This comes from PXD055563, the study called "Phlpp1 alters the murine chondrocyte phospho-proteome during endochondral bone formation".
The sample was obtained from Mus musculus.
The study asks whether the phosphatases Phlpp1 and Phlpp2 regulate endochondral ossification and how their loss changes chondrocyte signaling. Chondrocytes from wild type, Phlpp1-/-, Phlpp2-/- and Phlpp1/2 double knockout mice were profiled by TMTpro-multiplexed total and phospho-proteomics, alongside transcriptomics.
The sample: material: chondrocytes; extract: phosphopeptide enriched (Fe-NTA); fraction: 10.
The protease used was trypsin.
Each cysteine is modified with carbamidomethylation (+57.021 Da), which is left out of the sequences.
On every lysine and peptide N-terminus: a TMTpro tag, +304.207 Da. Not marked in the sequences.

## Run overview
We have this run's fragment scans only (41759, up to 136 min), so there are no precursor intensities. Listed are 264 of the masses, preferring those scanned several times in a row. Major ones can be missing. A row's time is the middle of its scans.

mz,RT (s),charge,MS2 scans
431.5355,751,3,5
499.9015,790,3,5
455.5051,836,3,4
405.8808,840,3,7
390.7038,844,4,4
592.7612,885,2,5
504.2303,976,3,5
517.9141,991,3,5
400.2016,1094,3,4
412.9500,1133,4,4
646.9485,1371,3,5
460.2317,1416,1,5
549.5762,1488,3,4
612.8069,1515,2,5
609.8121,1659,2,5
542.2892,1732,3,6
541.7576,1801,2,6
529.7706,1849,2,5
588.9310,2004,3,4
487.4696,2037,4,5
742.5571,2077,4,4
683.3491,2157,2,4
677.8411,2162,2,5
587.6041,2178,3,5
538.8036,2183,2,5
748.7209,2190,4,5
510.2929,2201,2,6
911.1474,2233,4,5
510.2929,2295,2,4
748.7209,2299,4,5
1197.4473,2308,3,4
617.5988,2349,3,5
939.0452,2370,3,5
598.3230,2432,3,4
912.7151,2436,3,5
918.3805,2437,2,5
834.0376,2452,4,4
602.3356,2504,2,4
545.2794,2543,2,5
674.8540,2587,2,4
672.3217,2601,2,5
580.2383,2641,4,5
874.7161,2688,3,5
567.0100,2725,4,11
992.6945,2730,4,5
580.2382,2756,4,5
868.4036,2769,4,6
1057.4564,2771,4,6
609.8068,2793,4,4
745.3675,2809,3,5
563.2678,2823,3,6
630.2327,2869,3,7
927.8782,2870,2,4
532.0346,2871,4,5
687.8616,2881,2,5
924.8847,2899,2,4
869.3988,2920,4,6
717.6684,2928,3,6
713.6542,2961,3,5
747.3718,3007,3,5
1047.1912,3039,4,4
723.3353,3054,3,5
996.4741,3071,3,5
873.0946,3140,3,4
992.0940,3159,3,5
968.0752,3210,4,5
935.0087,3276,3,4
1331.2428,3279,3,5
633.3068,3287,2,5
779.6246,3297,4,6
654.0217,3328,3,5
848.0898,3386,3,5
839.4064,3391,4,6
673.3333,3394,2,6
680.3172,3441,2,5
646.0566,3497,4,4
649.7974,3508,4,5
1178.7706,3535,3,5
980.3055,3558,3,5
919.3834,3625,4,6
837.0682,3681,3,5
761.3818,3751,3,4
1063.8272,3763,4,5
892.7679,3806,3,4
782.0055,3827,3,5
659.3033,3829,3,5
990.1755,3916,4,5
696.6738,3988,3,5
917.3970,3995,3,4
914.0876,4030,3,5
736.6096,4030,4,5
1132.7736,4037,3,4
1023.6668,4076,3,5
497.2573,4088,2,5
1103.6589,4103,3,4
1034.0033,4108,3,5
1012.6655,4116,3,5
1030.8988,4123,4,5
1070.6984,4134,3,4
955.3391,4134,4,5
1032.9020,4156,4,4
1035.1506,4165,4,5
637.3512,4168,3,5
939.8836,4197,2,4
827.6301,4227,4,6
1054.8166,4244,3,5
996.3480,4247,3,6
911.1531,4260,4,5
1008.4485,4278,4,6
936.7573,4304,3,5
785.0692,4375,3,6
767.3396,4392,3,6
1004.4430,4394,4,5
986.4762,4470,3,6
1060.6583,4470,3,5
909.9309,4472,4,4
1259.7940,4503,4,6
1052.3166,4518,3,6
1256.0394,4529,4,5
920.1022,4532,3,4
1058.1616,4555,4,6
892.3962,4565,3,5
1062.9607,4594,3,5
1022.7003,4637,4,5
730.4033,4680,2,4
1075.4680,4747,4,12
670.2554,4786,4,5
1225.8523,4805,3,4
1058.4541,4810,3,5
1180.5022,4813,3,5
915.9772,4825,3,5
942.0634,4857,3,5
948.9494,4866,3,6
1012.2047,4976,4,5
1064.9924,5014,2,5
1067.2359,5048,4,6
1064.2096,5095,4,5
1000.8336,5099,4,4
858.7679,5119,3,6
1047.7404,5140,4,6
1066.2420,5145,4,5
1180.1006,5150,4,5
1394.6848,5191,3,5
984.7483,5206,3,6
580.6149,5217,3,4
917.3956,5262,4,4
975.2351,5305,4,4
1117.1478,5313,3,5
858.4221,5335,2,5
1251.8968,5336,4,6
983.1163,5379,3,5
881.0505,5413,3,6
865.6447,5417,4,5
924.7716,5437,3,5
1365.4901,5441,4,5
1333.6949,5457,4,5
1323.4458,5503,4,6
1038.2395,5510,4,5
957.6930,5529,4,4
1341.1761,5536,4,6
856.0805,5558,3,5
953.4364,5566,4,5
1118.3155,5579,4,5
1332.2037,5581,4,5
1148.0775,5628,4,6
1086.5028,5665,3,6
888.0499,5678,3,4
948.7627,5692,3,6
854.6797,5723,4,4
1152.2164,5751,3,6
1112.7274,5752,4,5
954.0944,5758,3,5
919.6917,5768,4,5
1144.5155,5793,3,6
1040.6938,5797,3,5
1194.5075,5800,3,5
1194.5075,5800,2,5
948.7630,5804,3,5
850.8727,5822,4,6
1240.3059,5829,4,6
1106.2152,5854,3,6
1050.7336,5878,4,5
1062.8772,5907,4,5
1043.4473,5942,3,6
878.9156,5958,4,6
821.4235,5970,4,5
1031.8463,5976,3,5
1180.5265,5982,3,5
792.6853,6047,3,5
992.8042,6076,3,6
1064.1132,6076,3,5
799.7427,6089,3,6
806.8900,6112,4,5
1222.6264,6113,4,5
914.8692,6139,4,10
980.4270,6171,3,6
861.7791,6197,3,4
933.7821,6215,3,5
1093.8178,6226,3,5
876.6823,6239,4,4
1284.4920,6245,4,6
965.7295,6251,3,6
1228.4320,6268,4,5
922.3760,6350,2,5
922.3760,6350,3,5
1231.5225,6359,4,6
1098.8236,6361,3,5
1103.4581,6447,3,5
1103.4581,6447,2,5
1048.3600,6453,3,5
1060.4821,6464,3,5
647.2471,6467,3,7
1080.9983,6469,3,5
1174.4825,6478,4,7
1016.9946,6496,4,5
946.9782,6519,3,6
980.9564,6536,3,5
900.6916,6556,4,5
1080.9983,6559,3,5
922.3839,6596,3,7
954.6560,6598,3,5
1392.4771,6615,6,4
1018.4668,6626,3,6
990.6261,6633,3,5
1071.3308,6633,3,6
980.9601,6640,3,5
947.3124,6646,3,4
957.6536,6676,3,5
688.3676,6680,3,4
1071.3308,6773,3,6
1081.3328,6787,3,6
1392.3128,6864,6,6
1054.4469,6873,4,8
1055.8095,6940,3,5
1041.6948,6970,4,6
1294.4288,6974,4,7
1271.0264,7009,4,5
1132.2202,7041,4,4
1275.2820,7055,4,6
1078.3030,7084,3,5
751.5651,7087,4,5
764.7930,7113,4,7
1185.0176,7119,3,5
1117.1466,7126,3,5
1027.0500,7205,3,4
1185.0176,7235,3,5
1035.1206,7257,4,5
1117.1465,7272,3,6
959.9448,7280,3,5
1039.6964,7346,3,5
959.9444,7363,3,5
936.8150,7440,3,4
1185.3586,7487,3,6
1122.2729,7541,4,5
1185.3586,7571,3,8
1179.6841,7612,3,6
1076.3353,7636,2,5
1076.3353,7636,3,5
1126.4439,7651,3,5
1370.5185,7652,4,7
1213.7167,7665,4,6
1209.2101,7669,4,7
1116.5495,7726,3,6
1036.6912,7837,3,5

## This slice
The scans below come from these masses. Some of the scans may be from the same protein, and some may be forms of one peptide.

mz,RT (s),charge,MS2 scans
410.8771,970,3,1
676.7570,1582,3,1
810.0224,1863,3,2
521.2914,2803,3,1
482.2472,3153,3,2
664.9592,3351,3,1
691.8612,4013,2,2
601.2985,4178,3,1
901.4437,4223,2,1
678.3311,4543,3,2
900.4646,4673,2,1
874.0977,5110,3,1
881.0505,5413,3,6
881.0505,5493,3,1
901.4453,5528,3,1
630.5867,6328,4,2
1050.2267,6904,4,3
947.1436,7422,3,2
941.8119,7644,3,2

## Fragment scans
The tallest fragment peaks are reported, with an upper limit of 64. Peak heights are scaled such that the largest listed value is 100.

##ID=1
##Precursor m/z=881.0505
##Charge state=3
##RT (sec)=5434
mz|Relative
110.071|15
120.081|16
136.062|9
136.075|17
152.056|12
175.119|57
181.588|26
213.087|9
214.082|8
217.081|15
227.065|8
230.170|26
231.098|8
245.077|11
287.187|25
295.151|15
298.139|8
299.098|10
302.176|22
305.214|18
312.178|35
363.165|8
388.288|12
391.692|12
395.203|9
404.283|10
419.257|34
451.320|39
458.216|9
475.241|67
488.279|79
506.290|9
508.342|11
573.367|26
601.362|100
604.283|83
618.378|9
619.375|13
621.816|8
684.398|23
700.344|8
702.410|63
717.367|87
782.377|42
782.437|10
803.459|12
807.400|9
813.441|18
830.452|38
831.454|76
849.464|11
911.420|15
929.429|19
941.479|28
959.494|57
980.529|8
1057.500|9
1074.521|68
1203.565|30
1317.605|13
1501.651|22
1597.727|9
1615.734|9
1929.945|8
Rank 1: NSIT(ph)EIS(ph)DNEDELLEYHR (50%); NS(ph)ITEIS(ph)DNEDELLEYHR (50%)
The doubt is over which residue is modified.
Explained peaks, assuming the first: immonium H (110.071); immonium Y (136.075); y1 (175.119); internal ED-CO (217.081); internal ED-H2O (227.065); internal ED (245.077); y2-NH3 (295.151); intact tag (305.214); y2 (312.178); b1 (419.257); y3-NH3 (458.216); y3 (475.241); b2-H2O (488.279); b2 (506.290); b3-H2O (601.362); y4 (604.283); b3 (619.375); y5-NH3 (700.344); b4-H3PO4 (702.410); y5 (717.367); b4-H2O (782.377); y6 (830.452); b5-H3PO4 (831.454); b5-H2O (911.420); b5 (929.429); y7-H2O (941.479); y7 (959.494); y8-NH3 (1057.500); y8 (1074.521); y9 (1203.565); y10 (1317.605); y12-H3PO4 (1501.651)

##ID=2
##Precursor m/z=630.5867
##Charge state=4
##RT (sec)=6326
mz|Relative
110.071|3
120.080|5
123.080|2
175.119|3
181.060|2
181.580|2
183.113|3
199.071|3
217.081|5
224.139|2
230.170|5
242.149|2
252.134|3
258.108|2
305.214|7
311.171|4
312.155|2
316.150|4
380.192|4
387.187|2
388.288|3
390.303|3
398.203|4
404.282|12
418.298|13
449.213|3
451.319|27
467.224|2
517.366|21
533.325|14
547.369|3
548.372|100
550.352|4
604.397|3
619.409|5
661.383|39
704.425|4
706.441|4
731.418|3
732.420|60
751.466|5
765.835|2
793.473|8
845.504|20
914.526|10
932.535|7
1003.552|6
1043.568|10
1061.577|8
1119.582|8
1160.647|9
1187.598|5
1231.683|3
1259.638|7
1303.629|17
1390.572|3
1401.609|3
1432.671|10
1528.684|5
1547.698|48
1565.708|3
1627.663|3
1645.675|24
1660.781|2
Rank 1: VEQALSEVASS(ph)LQSSAPK (55%); VEQALSEVAS(ph)SLQSSAPK (45%)
The doubt is over which residue is modified.
Explained peaks, assuming the first: internal SE-H2O (199.071); internal SE (217.081); internal LQ (242.149); internal EQ (258.108); intact tag (305.214); internal SEV (316.150); internal SEVA (387.187); b1 (404.282); y1 (451.319); b2 (533.325); y2 (548.372); y3 (619.409); b3 (661.383); a4 (704.425); y4 (706.441); b4 (732.420); y5 (793.473); b5 (845.504); b6-H2O (914.526); b6 (932.535); b7-H2O (1043.568); b7 (1061.577); b8 (1160.647); b9 (1231.683)

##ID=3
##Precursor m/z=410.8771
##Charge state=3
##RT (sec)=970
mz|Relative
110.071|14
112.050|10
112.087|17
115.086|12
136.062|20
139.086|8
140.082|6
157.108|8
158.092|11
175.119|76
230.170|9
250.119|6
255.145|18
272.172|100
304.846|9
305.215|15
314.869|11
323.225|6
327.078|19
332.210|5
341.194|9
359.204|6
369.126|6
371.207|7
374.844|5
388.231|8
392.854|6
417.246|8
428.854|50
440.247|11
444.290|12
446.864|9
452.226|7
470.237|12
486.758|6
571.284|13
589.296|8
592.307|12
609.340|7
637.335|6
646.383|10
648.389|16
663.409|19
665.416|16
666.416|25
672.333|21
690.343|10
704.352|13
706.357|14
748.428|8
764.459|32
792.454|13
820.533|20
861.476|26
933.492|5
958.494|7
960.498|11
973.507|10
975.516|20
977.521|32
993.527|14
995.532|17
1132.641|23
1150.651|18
Rank 1: RTTES(ph)PR (99%)
Explained peaks: immonium R-NH3 (112.087); y1-H2O (157.108); y1-NH3 (158.092); y1 (175.119); y2-NH3 (255.145); y2 (272.172); intact tag (305.215); b3²⁺ (332.210); y3-H3PO4 (341.194); y4-H3PO4 (470.237); y5-H3PO4 (571.284); b3-NH3 (646.383); b3 (663.409); y6-H3PO4 (672.333); a4 (764.459); b4 (792.454); b5-H3PO4 (861.476)

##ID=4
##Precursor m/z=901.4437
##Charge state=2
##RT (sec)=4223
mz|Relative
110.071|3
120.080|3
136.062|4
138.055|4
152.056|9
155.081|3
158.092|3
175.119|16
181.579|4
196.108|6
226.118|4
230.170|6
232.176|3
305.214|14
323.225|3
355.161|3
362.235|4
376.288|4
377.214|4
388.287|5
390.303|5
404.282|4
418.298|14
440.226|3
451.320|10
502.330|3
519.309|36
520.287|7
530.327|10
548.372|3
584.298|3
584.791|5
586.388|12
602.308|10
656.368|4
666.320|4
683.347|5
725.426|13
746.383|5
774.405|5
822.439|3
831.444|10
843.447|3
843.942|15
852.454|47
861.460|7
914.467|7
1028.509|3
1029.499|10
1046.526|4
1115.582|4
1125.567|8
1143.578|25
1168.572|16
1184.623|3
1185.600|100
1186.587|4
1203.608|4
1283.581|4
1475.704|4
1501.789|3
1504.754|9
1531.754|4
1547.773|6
Rank 1: VDPGERPES(ph)YLR (90%)
Explained peaks: internal PG (155.081); y1-NH3 (158.092); y1 (175.119); intact tag (305.214); a1 (376.288); b1 (404.282); internal PGER (440.226); b2 (519.309); y4-H3PO4 (520.287); b8-NH3²⁺ (584.298); internal PGERPE (666.320); y6-H3PO4 (746.383); prec-H3PO4²⁺ (852.454); b8 (1184.623); y10-H3PO4 (1185.600); y10 (1283.581)

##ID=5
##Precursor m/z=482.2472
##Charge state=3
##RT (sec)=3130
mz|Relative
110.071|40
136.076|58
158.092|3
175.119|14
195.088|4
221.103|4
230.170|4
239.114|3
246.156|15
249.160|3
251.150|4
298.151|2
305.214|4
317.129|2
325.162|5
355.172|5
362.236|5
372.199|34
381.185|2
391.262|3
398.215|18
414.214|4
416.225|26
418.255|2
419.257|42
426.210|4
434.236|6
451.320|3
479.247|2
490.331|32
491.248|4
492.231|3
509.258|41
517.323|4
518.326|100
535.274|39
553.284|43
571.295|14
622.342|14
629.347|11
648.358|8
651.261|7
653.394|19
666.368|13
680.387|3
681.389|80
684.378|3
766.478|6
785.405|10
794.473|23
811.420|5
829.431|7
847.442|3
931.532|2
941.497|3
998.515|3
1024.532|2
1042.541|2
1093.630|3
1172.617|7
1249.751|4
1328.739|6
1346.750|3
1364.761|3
Rank 1: GGVYLHT(ph)SAR (80%); GGVYLHTS(ph)AR (20%)
The doubt is over which residue is modified.
Explained peaks, assuming the first: immonium H (110.071); immonium Y (136.076); y1-NH3 (158.092); y1 (175.119); y2 (246.156); internal LH (251.150); intact tag (305.214); y5-H2O²⁺ (317.129); b1 (362.236); a2 (391.262); internal YLH (414.214); y4-H3PO4 (416.225); b2 (419.257); a3 (490.331); b3 (518.326); y5-H3PO4 (553.284); y5 (651.261); a4 (653.394); y6-H3PO4 (666.368); b4 (681.389); a5 (766.478); b5 (794.473); y7-H3PO4 (829.431); b6 (931.532)

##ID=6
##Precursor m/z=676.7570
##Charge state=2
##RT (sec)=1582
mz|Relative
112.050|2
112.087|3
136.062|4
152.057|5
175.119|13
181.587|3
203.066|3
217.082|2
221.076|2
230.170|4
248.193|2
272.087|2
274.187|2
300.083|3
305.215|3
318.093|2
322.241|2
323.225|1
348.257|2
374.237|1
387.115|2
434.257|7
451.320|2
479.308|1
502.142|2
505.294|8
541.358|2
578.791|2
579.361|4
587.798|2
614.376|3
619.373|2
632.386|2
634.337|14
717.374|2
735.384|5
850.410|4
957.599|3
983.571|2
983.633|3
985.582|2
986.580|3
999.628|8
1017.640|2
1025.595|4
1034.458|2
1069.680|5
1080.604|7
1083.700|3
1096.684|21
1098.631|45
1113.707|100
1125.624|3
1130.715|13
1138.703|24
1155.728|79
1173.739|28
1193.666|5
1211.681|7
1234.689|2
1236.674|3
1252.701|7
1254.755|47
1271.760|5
Rank 1: EAETDS(ph)DSD (60%); EAETDSDS(ph)D (30%)
The doubt is over which residue is modified.
Explained peaks, assuming the first: y2-H2O (203.066); y2 (221.076); intact tag (305.215); y3-H2O (318.093); b1 (434.257); b2 (505.294); b3 (634.337); b4-H2O (717.374); b4 (735.384); b5 (850.410); b7-H3PO4 (1034.458)

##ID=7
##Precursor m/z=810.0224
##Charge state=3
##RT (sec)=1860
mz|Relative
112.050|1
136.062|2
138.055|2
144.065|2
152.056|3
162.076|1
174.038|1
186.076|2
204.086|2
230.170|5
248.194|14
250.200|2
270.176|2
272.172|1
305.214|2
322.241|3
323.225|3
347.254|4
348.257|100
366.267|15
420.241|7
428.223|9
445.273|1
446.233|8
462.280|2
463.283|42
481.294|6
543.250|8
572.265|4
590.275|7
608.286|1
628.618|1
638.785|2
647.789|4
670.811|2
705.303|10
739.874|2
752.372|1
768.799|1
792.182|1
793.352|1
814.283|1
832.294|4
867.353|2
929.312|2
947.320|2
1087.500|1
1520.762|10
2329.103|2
Rank 1: unidentified

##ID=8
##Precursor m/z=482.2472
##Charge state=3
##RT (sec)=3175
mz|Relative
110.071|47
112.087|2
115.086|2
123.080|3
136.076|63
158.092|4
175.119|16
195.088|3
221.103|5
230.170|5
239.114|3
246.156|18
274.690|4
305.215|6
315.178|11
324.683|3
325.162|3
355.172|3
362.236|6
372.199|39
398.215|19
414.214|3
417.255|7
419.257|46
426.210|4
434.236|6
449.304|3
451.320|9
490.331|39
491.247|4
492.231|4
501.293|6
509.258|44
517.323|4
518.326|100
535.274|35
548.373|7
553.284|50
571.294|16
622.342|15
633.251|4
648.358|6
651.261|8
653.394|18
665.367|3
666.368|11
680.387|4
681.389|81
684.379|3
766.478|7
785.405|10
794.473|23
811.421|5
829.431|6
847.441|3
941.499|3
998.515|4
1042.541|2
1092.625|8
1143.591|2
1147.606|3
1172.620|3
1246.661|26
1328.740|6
Rank 1: GGVYLHTS(ph)AR (75%); GGVYLHT(ph)SAR (25%)
The doubt is over which residue is modified.
Explained peaks, assuming the first: immonium H (110.071); immonium R-NH3 (112.087); immonium Y (136.076); y1-NH3 (158.092); y1 (175.119); internal HT-H2O (221.103); internal HT (239.114); y2 (246.156); intact tag (305.215); y3-H3PO4 (315.178); b1 (362.236); internal YLH (414.214); b2 (419.257); a3 (490.331); b3 (518.326); y5-H3PO4 (553.284); y5-H2O (633.251); y5 (651.261); a4 (653.394); y6-H3PO4 (666.368); b4 (681.389); a5 (766.478); b5 (794.473); y7-H3PO4 (829.431)

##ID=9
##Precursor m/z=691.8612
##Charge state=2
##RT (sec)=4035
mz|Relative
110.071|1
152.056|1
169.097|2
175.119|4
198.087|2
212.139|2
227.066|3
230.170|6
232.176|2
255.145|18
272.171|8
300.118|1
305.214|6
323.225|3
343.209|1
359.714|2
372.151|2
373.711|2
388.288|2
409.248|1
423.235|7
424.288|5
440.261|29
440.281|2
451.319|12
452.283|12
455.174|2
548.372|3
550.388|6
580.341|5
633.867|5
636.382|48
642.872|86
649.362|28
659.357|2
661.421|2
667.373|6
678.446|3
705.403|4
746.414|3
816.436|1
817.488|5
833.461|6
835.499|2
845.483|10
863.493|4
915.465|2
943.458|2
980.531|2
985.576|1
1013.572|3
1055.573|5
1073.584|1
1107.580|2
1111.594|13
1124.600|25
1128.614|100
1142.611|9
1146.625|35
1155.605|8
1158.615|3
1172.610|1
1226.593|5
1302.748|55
Rank 1: FQS(ph)PVPAPR (99%)
Explained peaks: internal PA (169.097); y1 (175.119); y2-NH3 (255.145); y2 (272.171); intact tag (305.214); y3 (343.209); y4-NH3 (423.235); a1 (424.288); y4 (440.261); b1 (452.283); b2 (580.341); y6 (636.382); prec-H3PO4²⁺ (642.872); b3-H3PO4 (649.362); y7-H3PO4 (705.403); b4-H3PO4 (746.414); y8-H3PO4 (833.461); b5-H3PO4 (845.483); a5 (915.465); b5 (943.458); b7-H3PO4 (1013.572)

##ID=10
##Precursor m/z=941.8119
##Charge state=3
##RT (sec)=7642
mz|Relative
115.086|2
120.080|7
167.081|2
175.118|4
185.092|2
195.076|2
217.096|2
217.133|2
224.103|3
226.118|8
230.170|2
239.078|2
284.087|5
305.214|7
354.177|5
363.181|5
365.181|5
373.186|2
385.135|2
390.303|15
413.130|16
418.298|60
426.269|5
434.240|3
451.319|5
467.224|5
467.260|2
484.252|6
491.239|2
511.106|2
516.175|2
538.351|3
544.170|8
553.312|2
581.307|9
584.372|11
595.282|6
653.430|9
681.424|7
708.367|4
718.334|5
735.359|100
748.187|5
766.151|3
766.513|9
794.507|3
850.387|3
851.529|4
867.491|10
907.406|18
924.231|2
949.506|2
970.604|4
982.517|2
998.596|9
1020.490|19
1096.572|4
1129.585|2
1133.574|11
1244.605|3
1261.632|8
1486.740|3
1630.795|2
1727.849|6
Rank 1: IPS(ph)PIGFPSGPQQLLGDPFQGMR (99%)
Explained peaks: immonium F (120.080); internal PS-H2O (167.081); y1 (175.118); internal PS (185.092); internal PQ (226.118); intact tag (305.214); internal PQQ (354.177); y3 (363.181); internal PFQ (373.186); a1 (390.303); b1 (418.298); internal PSGPQ (467.224); internal PQQL (467.260); y4 (491.239); b3-H3PO4 (584.372); internal PSGPQQ (595.282); b4-H3PO4 (681.424); y6-NH3 (718.334); y6 (735.359); b5-H3PO4 (794.507); y7 (850.387); b6-H3PO4 (851.529); y8 (907.406); b6 (949.506); b7-H3PO4 (998.596); y9 (1020.490); b7 (1096.572); y10 (1133.574); y11-NH3 (1244.605); y11 (1261.632); y13 (1486.740); y15 (1630.795); y16 (1727.849)

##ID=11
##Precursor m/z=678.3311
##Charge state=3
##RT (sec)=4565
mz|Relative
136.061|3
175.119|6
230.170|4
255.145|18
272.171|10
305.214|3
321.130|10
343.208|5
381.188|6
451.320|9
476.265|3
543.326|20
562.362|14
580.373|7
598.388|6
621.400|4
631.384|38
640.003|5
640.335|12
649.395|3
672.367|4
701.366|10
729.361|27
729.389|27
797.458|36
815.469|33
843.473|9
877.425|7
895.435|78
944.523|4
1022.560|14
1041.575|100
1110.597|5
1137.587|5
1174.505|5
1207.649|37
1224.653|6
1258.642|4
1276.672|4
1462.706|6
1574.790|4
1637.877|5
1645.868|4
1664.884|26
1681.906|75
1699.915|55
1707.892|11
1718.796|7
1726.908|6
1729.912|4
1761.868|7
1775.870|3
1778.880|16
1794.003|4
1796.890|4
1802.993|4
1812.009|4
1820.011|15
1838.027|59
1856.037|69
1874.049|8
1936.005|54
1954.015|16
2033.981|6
Rank 1: TRS(ph)PSPT(ph)LGESLAPR (65%); TRSPS(ph)PT(ph)LGESLAPR (30%)
The doubt is over which residue is modified.
Explained peaks, assuming the first: y1 (175.119); y2-NH3 (255.145); y2 (272.171); intact tag (305.214); y3 (343.208); y5 (543.326); b2 (562.362); b3-H3PO4 (631.384); y6 (672.367); a3 (701.366); b3 (729.361); y7 (729.389); b5-H3PO4 (815.469); b5-H2O (895.435); y10-H3PO4 (1022.560)

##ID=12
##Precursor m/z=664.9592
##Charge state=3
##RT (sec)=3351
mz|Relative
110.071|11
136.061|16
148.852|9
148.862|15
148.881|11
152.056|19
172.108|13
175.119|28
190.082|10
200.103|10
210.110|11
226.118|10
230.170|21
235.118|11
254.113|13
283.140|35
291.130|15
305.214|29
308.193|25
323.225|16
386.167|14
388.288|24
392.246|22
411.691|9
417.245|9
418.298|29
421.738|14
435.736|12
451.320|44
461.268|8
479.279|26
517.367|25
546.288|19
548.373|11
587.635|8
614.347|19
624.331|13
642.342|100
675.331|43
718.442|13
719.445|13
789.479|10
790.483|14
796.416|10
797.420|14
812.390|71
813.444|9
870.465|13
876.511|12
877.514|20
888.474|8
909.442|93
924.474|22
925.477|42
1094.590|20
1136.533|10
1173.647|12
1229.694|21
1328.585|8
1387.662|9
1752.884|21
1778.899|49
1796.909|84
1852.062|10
Rank 1: SSS(ph)LGST(ph)PHEELER (65%); SSS(ph)LGS(ph)TPHEELER (25%)
The doubt is over which residue is modified.
Explained peaks, assuming the first: immonium H (110.071); y1 (175.119); intact tag (305.214); b1 (392.246); y3 (417.245); b2-H2O (461.268); b2 (479.279); y4 (546.288); y5 (675.331); y6 (812.390); y7 (909.442); y10-H3PO4 (1136.533)

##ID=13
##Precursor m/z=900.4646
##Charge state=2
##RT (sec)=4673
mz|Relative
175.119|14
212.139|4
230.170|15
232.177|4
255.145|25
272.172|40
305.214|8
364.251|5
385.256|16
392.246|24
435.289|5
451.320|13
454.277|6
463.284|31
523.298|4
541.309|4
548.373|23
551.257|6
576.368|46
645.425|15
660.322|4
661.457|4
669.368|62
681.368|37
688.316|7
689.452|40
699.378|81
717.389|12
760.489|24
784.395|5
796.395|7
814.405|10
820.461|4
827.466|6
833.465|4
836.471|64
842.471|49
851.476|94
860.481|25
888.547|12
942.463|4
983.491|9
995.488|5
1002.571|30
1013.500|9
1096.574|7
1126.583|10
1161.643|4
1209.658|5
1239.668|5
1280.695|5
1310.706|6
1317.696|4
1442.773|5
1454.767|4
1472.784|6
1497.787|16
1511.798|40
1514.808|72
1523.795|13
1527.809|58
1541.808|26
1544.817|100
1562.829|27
Rank 1: SALLAQN(deam)GT(ph)SSLPR (90%)
Explained peaks: y1 (175.119); y2-NH3 (255.145); y2 (272.172); intact tag (305.214); a1 (364.251); y3 (385.256); b1 (392.246); a2 (435.289); y4-H2O (454.277); b2 (463.284); y5-H2O (541.309); a3 (548.373); b3 (576.368); y12-H2O²⁺ (660.322); a4 (661.457); b4 (689.452); y7-H3PO4 (699.378); b5 (760.489); y8-H3PO4 (814.405); prec-H3PO4²⁺ (851.476); b6 (888.547); y9-H3PO4 (942.463); y10-H3PO4 (1013.500); y11-H3PO4 (1126.583); y12-H3PO4 (1239.668); y13-H3PO4 (1310.706); b11-H3PO4 (1317.696)

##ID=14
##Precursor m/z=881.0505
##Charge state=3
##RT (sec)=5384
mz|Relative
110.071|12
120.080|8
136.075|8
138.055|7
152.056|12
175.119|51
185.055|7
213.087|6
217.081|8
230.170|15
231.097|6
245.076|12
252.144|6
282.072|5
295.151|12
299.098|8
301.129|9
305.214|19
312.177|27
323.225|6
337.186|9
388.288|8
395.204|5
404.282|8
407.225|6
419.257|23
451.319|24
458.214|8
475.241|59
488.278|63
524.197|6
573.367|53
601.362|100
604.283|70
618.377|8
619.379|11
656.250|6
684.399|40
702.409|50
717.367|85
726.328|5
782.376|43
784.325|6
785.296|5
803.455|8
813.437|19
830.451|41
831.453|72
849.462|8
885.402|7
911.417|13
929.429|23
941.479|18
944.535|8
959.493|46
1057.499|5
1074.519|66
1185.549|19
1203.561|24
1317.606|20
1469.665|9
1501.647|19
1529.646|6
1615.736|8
Rank 1: NS(ph)ITEIS(ph)DNEDELLEYHR (98%)
Explained peaks: immonium H (110.071); immonium Y (136.075); y1 (175.119); internal TE-H2O (213.087); internal ED-CO (217.081); internal TE (231.097); internal ED (245.076); y2-NH3 (295.151); internal YH (301.129); intact tag (305.214); y2 (312.177); b1 (419.257); y3-NH3 (458.214); y3 (475.241); b2-H3PO4 (488.278); b3-H3PO4 (601.362); y4 (604.283); b4-H3PO4 (702.409); y5 (717.367); b4-H2O (782.376); y6 (830.451); b5-H3PO4 (831.453); b5-H2O (911.417); b5 (929.429); y7-H2O (941.479); b6-H3PO4 (944.535); y7 (959.493); y8-NH3 (1057.499); y8 (1074.519); y9-H2O (1185.549); y9 (1203.561); y10 (1317.606); y12-H3PO4 (1501.647)

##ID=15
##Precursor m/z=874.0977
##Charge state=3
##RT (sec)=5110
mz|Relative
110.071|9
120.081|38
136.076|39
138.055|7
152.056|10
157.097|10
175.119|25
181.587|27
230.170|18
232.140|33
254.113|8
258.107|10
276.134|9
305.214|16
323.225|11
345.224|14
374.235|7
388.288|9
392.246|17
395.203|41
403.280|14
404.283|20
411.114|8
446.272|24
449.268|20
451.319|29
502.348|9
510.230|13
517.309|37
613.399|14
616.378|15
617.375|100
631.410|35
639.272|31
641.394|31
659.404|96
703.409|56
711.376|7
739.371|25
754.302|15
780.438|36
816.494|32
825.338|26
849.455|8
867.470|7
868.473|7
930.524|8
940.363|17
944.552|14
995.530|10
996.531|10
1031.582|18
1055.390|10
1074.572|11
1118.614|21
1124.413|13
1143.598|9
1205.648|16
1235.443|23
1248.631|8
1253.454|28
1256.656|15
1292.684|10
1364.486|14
Rank 1: SGPLPSSSGS(ph)SSSSSQLSVATLGR (40%); SGPLPSSSGSS(ph)SSSSQLSVATLGR (25%); SGPLPSSSGSSS(ph)SSSQLSVATLGR (20%); SGPLPSSS(ph)GSSSSSSQLSVATLGR (10%)
The doubt is over which residue is modified.
Explained peaks, assuming the first: y1 (175.119); y2 (232.140); intact tag (305.214); y3 (345.224); b1 (392.246); y4 (446.272); b2 (449.268); y5 (517.309); y6 (616.378); a4 (631.410); b4-H2O (641.394); b4 (659.404); y7 (703.409); y8 (816.494); b7 (930.524); y9 (944.552); y10 (1031.582); b9 (1074.572); y11 (1118.614); b10-H3PO4 (1143.598); y12 (1205.648); y13 (1292.684)

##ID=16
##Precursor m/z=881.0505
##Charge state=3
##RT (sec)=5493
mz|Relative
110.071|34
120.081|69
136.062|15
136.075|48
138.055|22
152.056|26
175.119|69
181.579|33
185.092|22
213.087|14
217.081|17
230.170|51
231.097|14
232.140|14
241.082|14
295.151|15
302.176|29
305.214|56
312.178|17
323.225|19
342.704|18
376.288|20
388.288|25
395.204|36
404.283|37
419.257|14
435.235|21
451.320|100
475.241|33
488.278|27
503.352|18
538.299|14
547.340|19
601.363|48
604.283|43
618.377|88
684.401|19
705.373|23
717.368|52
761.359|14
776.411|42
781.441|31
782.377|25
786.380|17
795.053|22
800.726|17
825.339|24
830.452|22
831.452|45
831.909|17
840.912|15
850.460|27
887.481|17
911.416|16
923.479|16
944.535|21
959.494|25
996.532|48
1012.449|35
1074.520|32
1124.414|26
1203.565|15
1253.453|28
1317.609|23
The same precursor as scan 14, but 2 min later. The peaks in common include scan 14's y3, y4, y5, y6, y7, y8, y9 and y10.
Rank 1: NS(ph)ITEIS(ph)DNEDELLEYHR (95%)
Explained peaks: immonium H (110.071); immonium Y (136.075); y1 (175.119); y2-NH3 (295.151); intact tag (305.214); y2 (312.178); b1 (419.257); y3 (475.241); b2-H3PO4 (488.278); b3-H3PO4 (601.363); y4 (604.283); y5 (717.368); b4-H2O (782.377); y6 (830.452); b5-H3PO4 (831.452); b5-H2O (911.416); b6-H3PO4 (944.535); y7 (959.494); y8 (1074.520); y9 (1203.565); y10 (1317.609)

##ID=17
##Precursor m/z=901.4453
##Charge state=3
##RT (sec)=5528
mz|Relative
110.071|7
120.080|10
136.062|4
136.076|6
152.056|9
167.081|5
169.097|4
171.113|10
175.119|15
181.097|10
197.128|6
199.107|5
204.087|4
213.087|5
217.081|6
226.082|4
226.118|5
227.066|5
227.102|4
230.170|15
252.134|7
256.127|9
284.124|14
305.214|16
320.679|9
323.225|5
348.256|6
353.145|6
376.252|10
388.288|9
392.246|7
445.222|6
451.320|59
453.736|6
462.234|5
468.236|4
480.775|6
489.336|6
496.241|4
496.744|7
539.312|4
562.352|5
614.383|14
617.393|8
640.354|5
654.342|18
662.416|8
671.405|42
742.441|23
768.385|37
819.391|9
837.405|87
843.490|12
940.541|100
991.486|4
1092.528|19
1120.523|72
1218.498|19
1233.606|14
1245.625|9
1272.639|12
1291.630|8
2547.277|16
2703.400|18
Rank 1: SFDNS(ph)PGELGSSSLPTAGYK (99%)
Explained peaks: immonium F (120.080); immonium Y (136.076); internal LG (171.113); internal PT-H2O (181.097); internal PT (199.107); internal PGE (284.124); intact tag (305.214); b1 (392.246); y1 (451.320); b2 (539.312); y2 (614.383); b3 (654.342); y3 (671.405); y4 (742.441); b4 (768.385); b5-H3PO4 (837.405); y5 (843.490); y6 (940.541); b7-H3PO4 (991.486); b8-H3PO4 (1120.523); b8 (1218.498); b9-H3PO4 (1233.606)

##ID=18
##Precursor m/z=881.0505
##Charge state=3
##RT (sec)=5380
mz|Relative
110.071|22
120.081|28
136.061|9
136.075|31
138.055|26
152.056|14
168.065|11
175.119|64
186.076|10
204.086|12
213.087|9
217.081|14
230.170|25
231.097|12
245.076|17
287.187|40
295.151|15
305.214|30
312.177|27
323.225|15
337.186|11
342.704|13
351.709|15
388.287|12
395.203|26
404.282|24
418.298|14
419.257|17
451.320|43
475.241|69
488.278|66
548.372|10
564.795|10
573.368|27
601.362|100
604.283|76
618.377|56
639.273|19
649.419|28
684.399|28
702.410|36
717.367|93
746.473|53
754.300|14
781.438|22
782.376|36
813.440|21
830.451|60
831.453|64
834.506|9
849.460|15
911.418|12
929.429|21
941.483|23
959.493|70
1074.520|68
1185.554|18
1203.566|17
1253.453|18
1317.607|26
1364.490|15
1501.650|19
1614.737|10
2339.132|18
Same precursor as scan 14 and at about the same time. Recurring here: that scan's y3, y4, y5, y6, y7, y8, y9 and y10.
Rank 1: NS(ph)ITEIS(ph)DNEDELLEYHR (99%)
Explained peaks: immonium H (110.071); immonium Y (136.075); y1 (175.119); internal TE-H2O (213.087); internal ED-CO (217.081); internal TE (231.097); internal ED (245.076); y2-NH3 (295.151); intact tag (305.214); y2 (312.177); b1 (419.257); y3 (475.241); b2-H3PO4 (488.278); b3-H3PO4 (601.362); y4 (604.283); b4-H3PO4 (702.410); y5 (717.367); b4-H2O (782.376); y6 (830.451); b5-H3PO4 (831.453); b5-H2O (911.418); b5 (929.429); y7-H2O (941.483); y7 (959.493); y8 (1074.520); y9-H2O (1185.554); y9 (1203.566); y10 (1317.607); y12-H3PO4 (1501.650); y13-H3PO4 (1614.737)

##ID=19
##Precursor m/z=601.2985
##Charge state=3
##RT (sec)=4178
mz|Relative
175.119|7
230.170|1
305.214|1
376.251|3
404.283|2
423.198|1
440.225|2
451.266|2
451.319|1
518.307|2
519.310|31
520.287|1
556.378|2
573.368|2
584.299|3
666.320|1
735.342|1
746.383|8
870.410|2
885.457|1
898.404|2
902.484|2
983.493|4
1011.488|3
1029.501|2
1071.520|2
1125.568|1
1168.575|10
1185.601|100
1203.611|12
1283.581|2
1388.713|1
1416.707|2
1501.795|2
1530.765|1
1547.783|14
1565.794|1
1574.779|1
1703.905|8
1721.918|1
Same neutral mass as scan 4, in a different charge state. The peaks in common include scan 4's b1, b2, y1 and y10.
Rank 1: VDPGERPES(ph)YLR (99%)
Explained peaks: y1 (175.119); intact tag (305.214); b1 (404.283); internal PGER (440.225); y3 (451.266); b2 (519.310); y4-H3PO4 (520.287); b8-NH3²⁺ (584.299); internal PGERPE (666.320); y6-H3PO4 (746.383); y7-H3PO4 (902.484); y10-H3PO4 (1185.601); y10 (1283.581); b10-H3PO4 (1416.707)

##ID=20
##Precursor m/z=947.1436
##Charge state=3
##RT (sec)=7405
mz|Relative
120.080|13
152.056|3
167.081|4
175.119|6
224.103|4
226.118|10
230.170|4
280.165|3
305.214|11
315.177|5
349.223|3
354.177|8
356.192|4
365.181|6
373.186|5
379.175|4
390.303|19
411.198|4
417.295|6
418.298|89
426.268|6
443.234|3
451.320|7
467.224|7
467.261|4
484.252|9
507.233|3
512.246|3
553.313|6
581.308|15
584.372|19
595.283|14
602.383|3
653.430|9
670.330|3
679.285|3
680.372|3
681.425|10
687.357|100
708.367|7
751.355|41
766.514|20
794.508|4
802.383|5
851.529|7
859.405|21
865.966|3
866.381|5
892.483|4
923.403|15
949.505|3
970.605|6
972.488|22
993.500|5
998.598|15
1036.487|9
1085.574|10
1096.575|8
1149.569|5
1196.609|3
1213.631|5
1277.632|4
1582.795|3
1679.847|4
Relative to scan 10, this peptide measures about 16.00 Da heavier. The peaks in common include scan 10's b1, b6, b7 and y1. Shifted by that mass: scan 10's y3 to 379.175, y4 to 507.233, y6 to 751.355, y7 to 866.381, y8 to 923.403.
Rank 1: IPS(ph)PIGFPSGPQQLLGDPFQGM(ox)R (99%)
Explained peaks: immonium F (120.080); y1 (175.119); internal PQ (226.118); intact tag (305.214); y3-CH4SO (315.177); internal PQQ (354.177); internal PFQ (373.186); y3 (379.175); a1 (390.303); internal GPQQ (411.198); b1 (418.298); y4-CH4SO (443.234); internal PSGPQ (467.224); internal PQQL (467.261); y4 (507.233); b3-H3PO4 (584.372); internal PSGPQQ (595.283); internal PS(ph)PIGF (679.285); b4-H3PO4 (681.425); y6-CH4SO (687.357); y6 (751.355); b5-H3PO4 (794.508); y7-CH4SO (802.383); b6-H3PO4 (851.529); y8-CH4SO (859.405); y7 (866.381); b5 (892.483); y8 (923.403); b6 (949.505); y9-CH4SO (972.488); b7-H3PO4 (998.598); y9 (1036.487); y10-CH4SO (1085.574); b7 (1096.575); y10 (1149.569); y11-CH4SO (1213.631); y11 (1277.632); y15-CH4SO (1582.795); y16-CH4SO (1679.847)

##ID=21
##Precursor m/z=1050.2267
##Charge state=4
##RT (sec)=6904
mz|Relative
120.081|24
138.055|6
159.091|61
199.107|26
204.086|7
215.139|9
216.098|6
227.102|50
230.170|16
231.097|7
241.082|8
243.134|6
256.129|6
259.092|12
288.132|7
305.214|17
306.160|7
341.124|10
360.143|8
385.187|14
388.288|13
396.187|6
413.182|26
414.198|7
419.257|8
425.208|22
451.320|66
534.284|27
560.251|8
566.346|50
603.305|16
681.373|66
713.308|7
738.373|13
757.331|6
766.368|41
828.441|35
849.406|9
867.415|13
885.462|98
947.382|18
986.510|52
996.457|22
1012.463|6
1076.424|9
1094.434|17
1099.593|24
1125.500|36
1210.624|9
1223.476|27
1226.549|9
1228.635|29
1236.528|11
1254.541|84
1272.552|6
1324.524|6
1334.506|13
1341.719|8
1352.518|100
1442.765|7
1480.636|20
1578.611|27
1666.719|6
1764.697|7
Rank 1: NDS(ph)YTEEEPEWFSAGPTSQSETIELTGFDDK (99%)
Explained peaks: immonium F (120.081); immonium W (159.091); internal PT (199.107); internal TI (215.139); internal SQ (216.098); internal EP (227.102); internal TE (231.097); internal EE-H2O (241.082); internal IE (243.134); internal GPT (256.129); internal EE (259.092); intact tag (305.214); internal PEW (413.182); internal PTSQ (414.198); b1 (419.257); y1 (451.320); b2 (534.284); internal PEWF (560.251); y2 (566.346); b3-H3PO4 (603.305); y3 (681.373); b4-H3PO4 (766.368); y4 (828.441); b5-H3PO4 (867.415); y5 (885.462); b5-H2O (947.382); y6 (986.510); b6-H3PO4 (996.457); b6-H2O (1076.424); b6 (1094.434); y7 (1099.593); b7-H3PO4 (1125.500); y8-H2O (1210.624); b7 (1223.476); y8 (1228.635); b8-H3PO4 (1254.541); a8 (1324.524); b8-H2O (1334.506); y9 (1341.719); b8 (1352.518); y10 (1442.765); b10-H3PO4 (1480.636); b10 (1578.611); b11-H3PO4 (1666.719); b11 (1764.697)

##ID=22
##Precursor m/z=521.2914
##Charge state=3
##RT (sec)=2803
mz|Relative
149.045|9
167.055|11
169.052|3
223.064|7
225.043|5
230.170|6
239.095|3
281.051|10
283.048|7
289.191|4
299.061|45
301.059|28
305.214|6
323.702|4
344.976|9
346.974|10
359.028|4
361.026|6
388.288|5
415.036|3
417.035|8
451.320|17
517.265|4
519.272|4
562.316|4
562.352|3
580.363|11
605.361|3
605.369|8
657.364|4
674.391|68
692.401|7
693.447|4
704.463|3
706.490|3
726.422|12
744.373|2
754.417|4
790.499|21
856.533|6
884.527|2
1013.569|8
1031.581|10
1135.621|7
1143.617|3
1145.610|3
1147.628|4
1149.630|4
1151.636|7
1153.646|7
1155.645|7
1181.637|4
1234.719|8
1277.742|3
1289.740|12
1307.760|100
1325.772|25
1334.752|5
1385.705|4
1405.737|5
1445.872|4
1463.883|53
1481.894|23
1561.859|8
Rank 1: RSGS(ph)PLEK (98%)
Explained peaks: intact tag (305.214); y1 (451.320); y2-H2O (562.352); y2 (580.363); b3 (605.369); b4-H3PO4 (674.391); y3 (693.447); y4 (790.499); b6-H3PO4 (884.527); b7-H3PO4 (1013.569); prec (1561.859)

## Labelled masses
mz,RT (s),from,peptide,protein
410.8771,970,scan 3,RTTES(ph)PR,Phldb1
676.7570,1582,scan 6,EAETDS(ph)DSD (site uncertain),Snrnp200
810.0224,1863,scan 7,unlabelled,-
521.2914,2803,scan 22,RSGS(ph)PLEK,Eif4enif1
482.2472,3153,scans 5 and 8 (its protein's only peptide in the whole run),GGVYLHT(ph)SAR (site uncertain),Tbc1d17 (rests on one peptide)
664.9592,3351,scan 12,SSS(ph)LGST(ph)PHEELER (site uncertain),Eif4enif1
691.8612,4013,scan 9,FQS(ph)PVPAPR,Phldb1
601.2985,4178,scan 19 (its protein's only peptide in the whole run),VDPGERPES(ph)YLR,Slc39a6 (rests on one peptide)
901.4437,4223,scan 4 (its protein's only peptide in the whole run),VDPGERPES(ph)YLR,Slc39a6 (rests on one peptide)
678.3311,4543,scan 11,TRS(ph)PSPT(ph)LGESLAPR (site uncertain),Phldb1
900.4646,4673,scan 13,SALLAQN(deam)GT(ph)SSLPR,Phldb1
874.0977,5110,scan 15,SGPLPSSSGS(ph)SSSSSQLSVATLGR (site uncertain),Phldb1
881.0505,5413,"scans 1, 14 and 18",NS(ph)ITEIS(ph)DNEDELLEYHR,Phldb1
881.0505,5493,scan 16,NS(ph)ITEIS(ph)DNEDELLEYHR,Phldb1
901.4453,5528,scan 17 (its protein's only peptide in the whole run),SFDNS(ph)PGELGSSSLPTAGYK,Mllt10 (rests on one peptide)
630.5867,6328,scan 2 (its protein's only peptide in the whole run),VEQALSEVASS(ph)LQSSAPK (site uncertain),Ttc7b (rests on one peptide)
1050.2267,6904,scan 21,NDS(ph)YTEEEPEWFSAGPTSQSETIELTGFDDK,Eif4enif1
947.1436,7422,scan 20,IPS(ph)PIGFPSGPQQLLGDPFQGM(ox)R,Eif4enif1
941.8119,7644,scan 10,IPS(ph)PIGFPSGPQQLLGDPFQGMR,Eif4enif1

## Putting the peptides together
- Scans 1, 3, 9, 11, 13, 14, 15, 16 and 18: 6 peptides of Pleckstrin homology-like domain family B member 1 (Phldb1, Q6PDH0). These scans cover residues 346-352, 385-393, 518-532, 579-596, 983-1006 and 1012-1025 of its 1371 residues.
- Scans 10, 12, 20, 21 and 22: 4 peptides of Eukaryotic translation initiation factor 4E transporter (Eif4enif1, Q9EST3). These scans cover residues 134-141, 210-240, 350-363 and 584-606 of its 983 residues.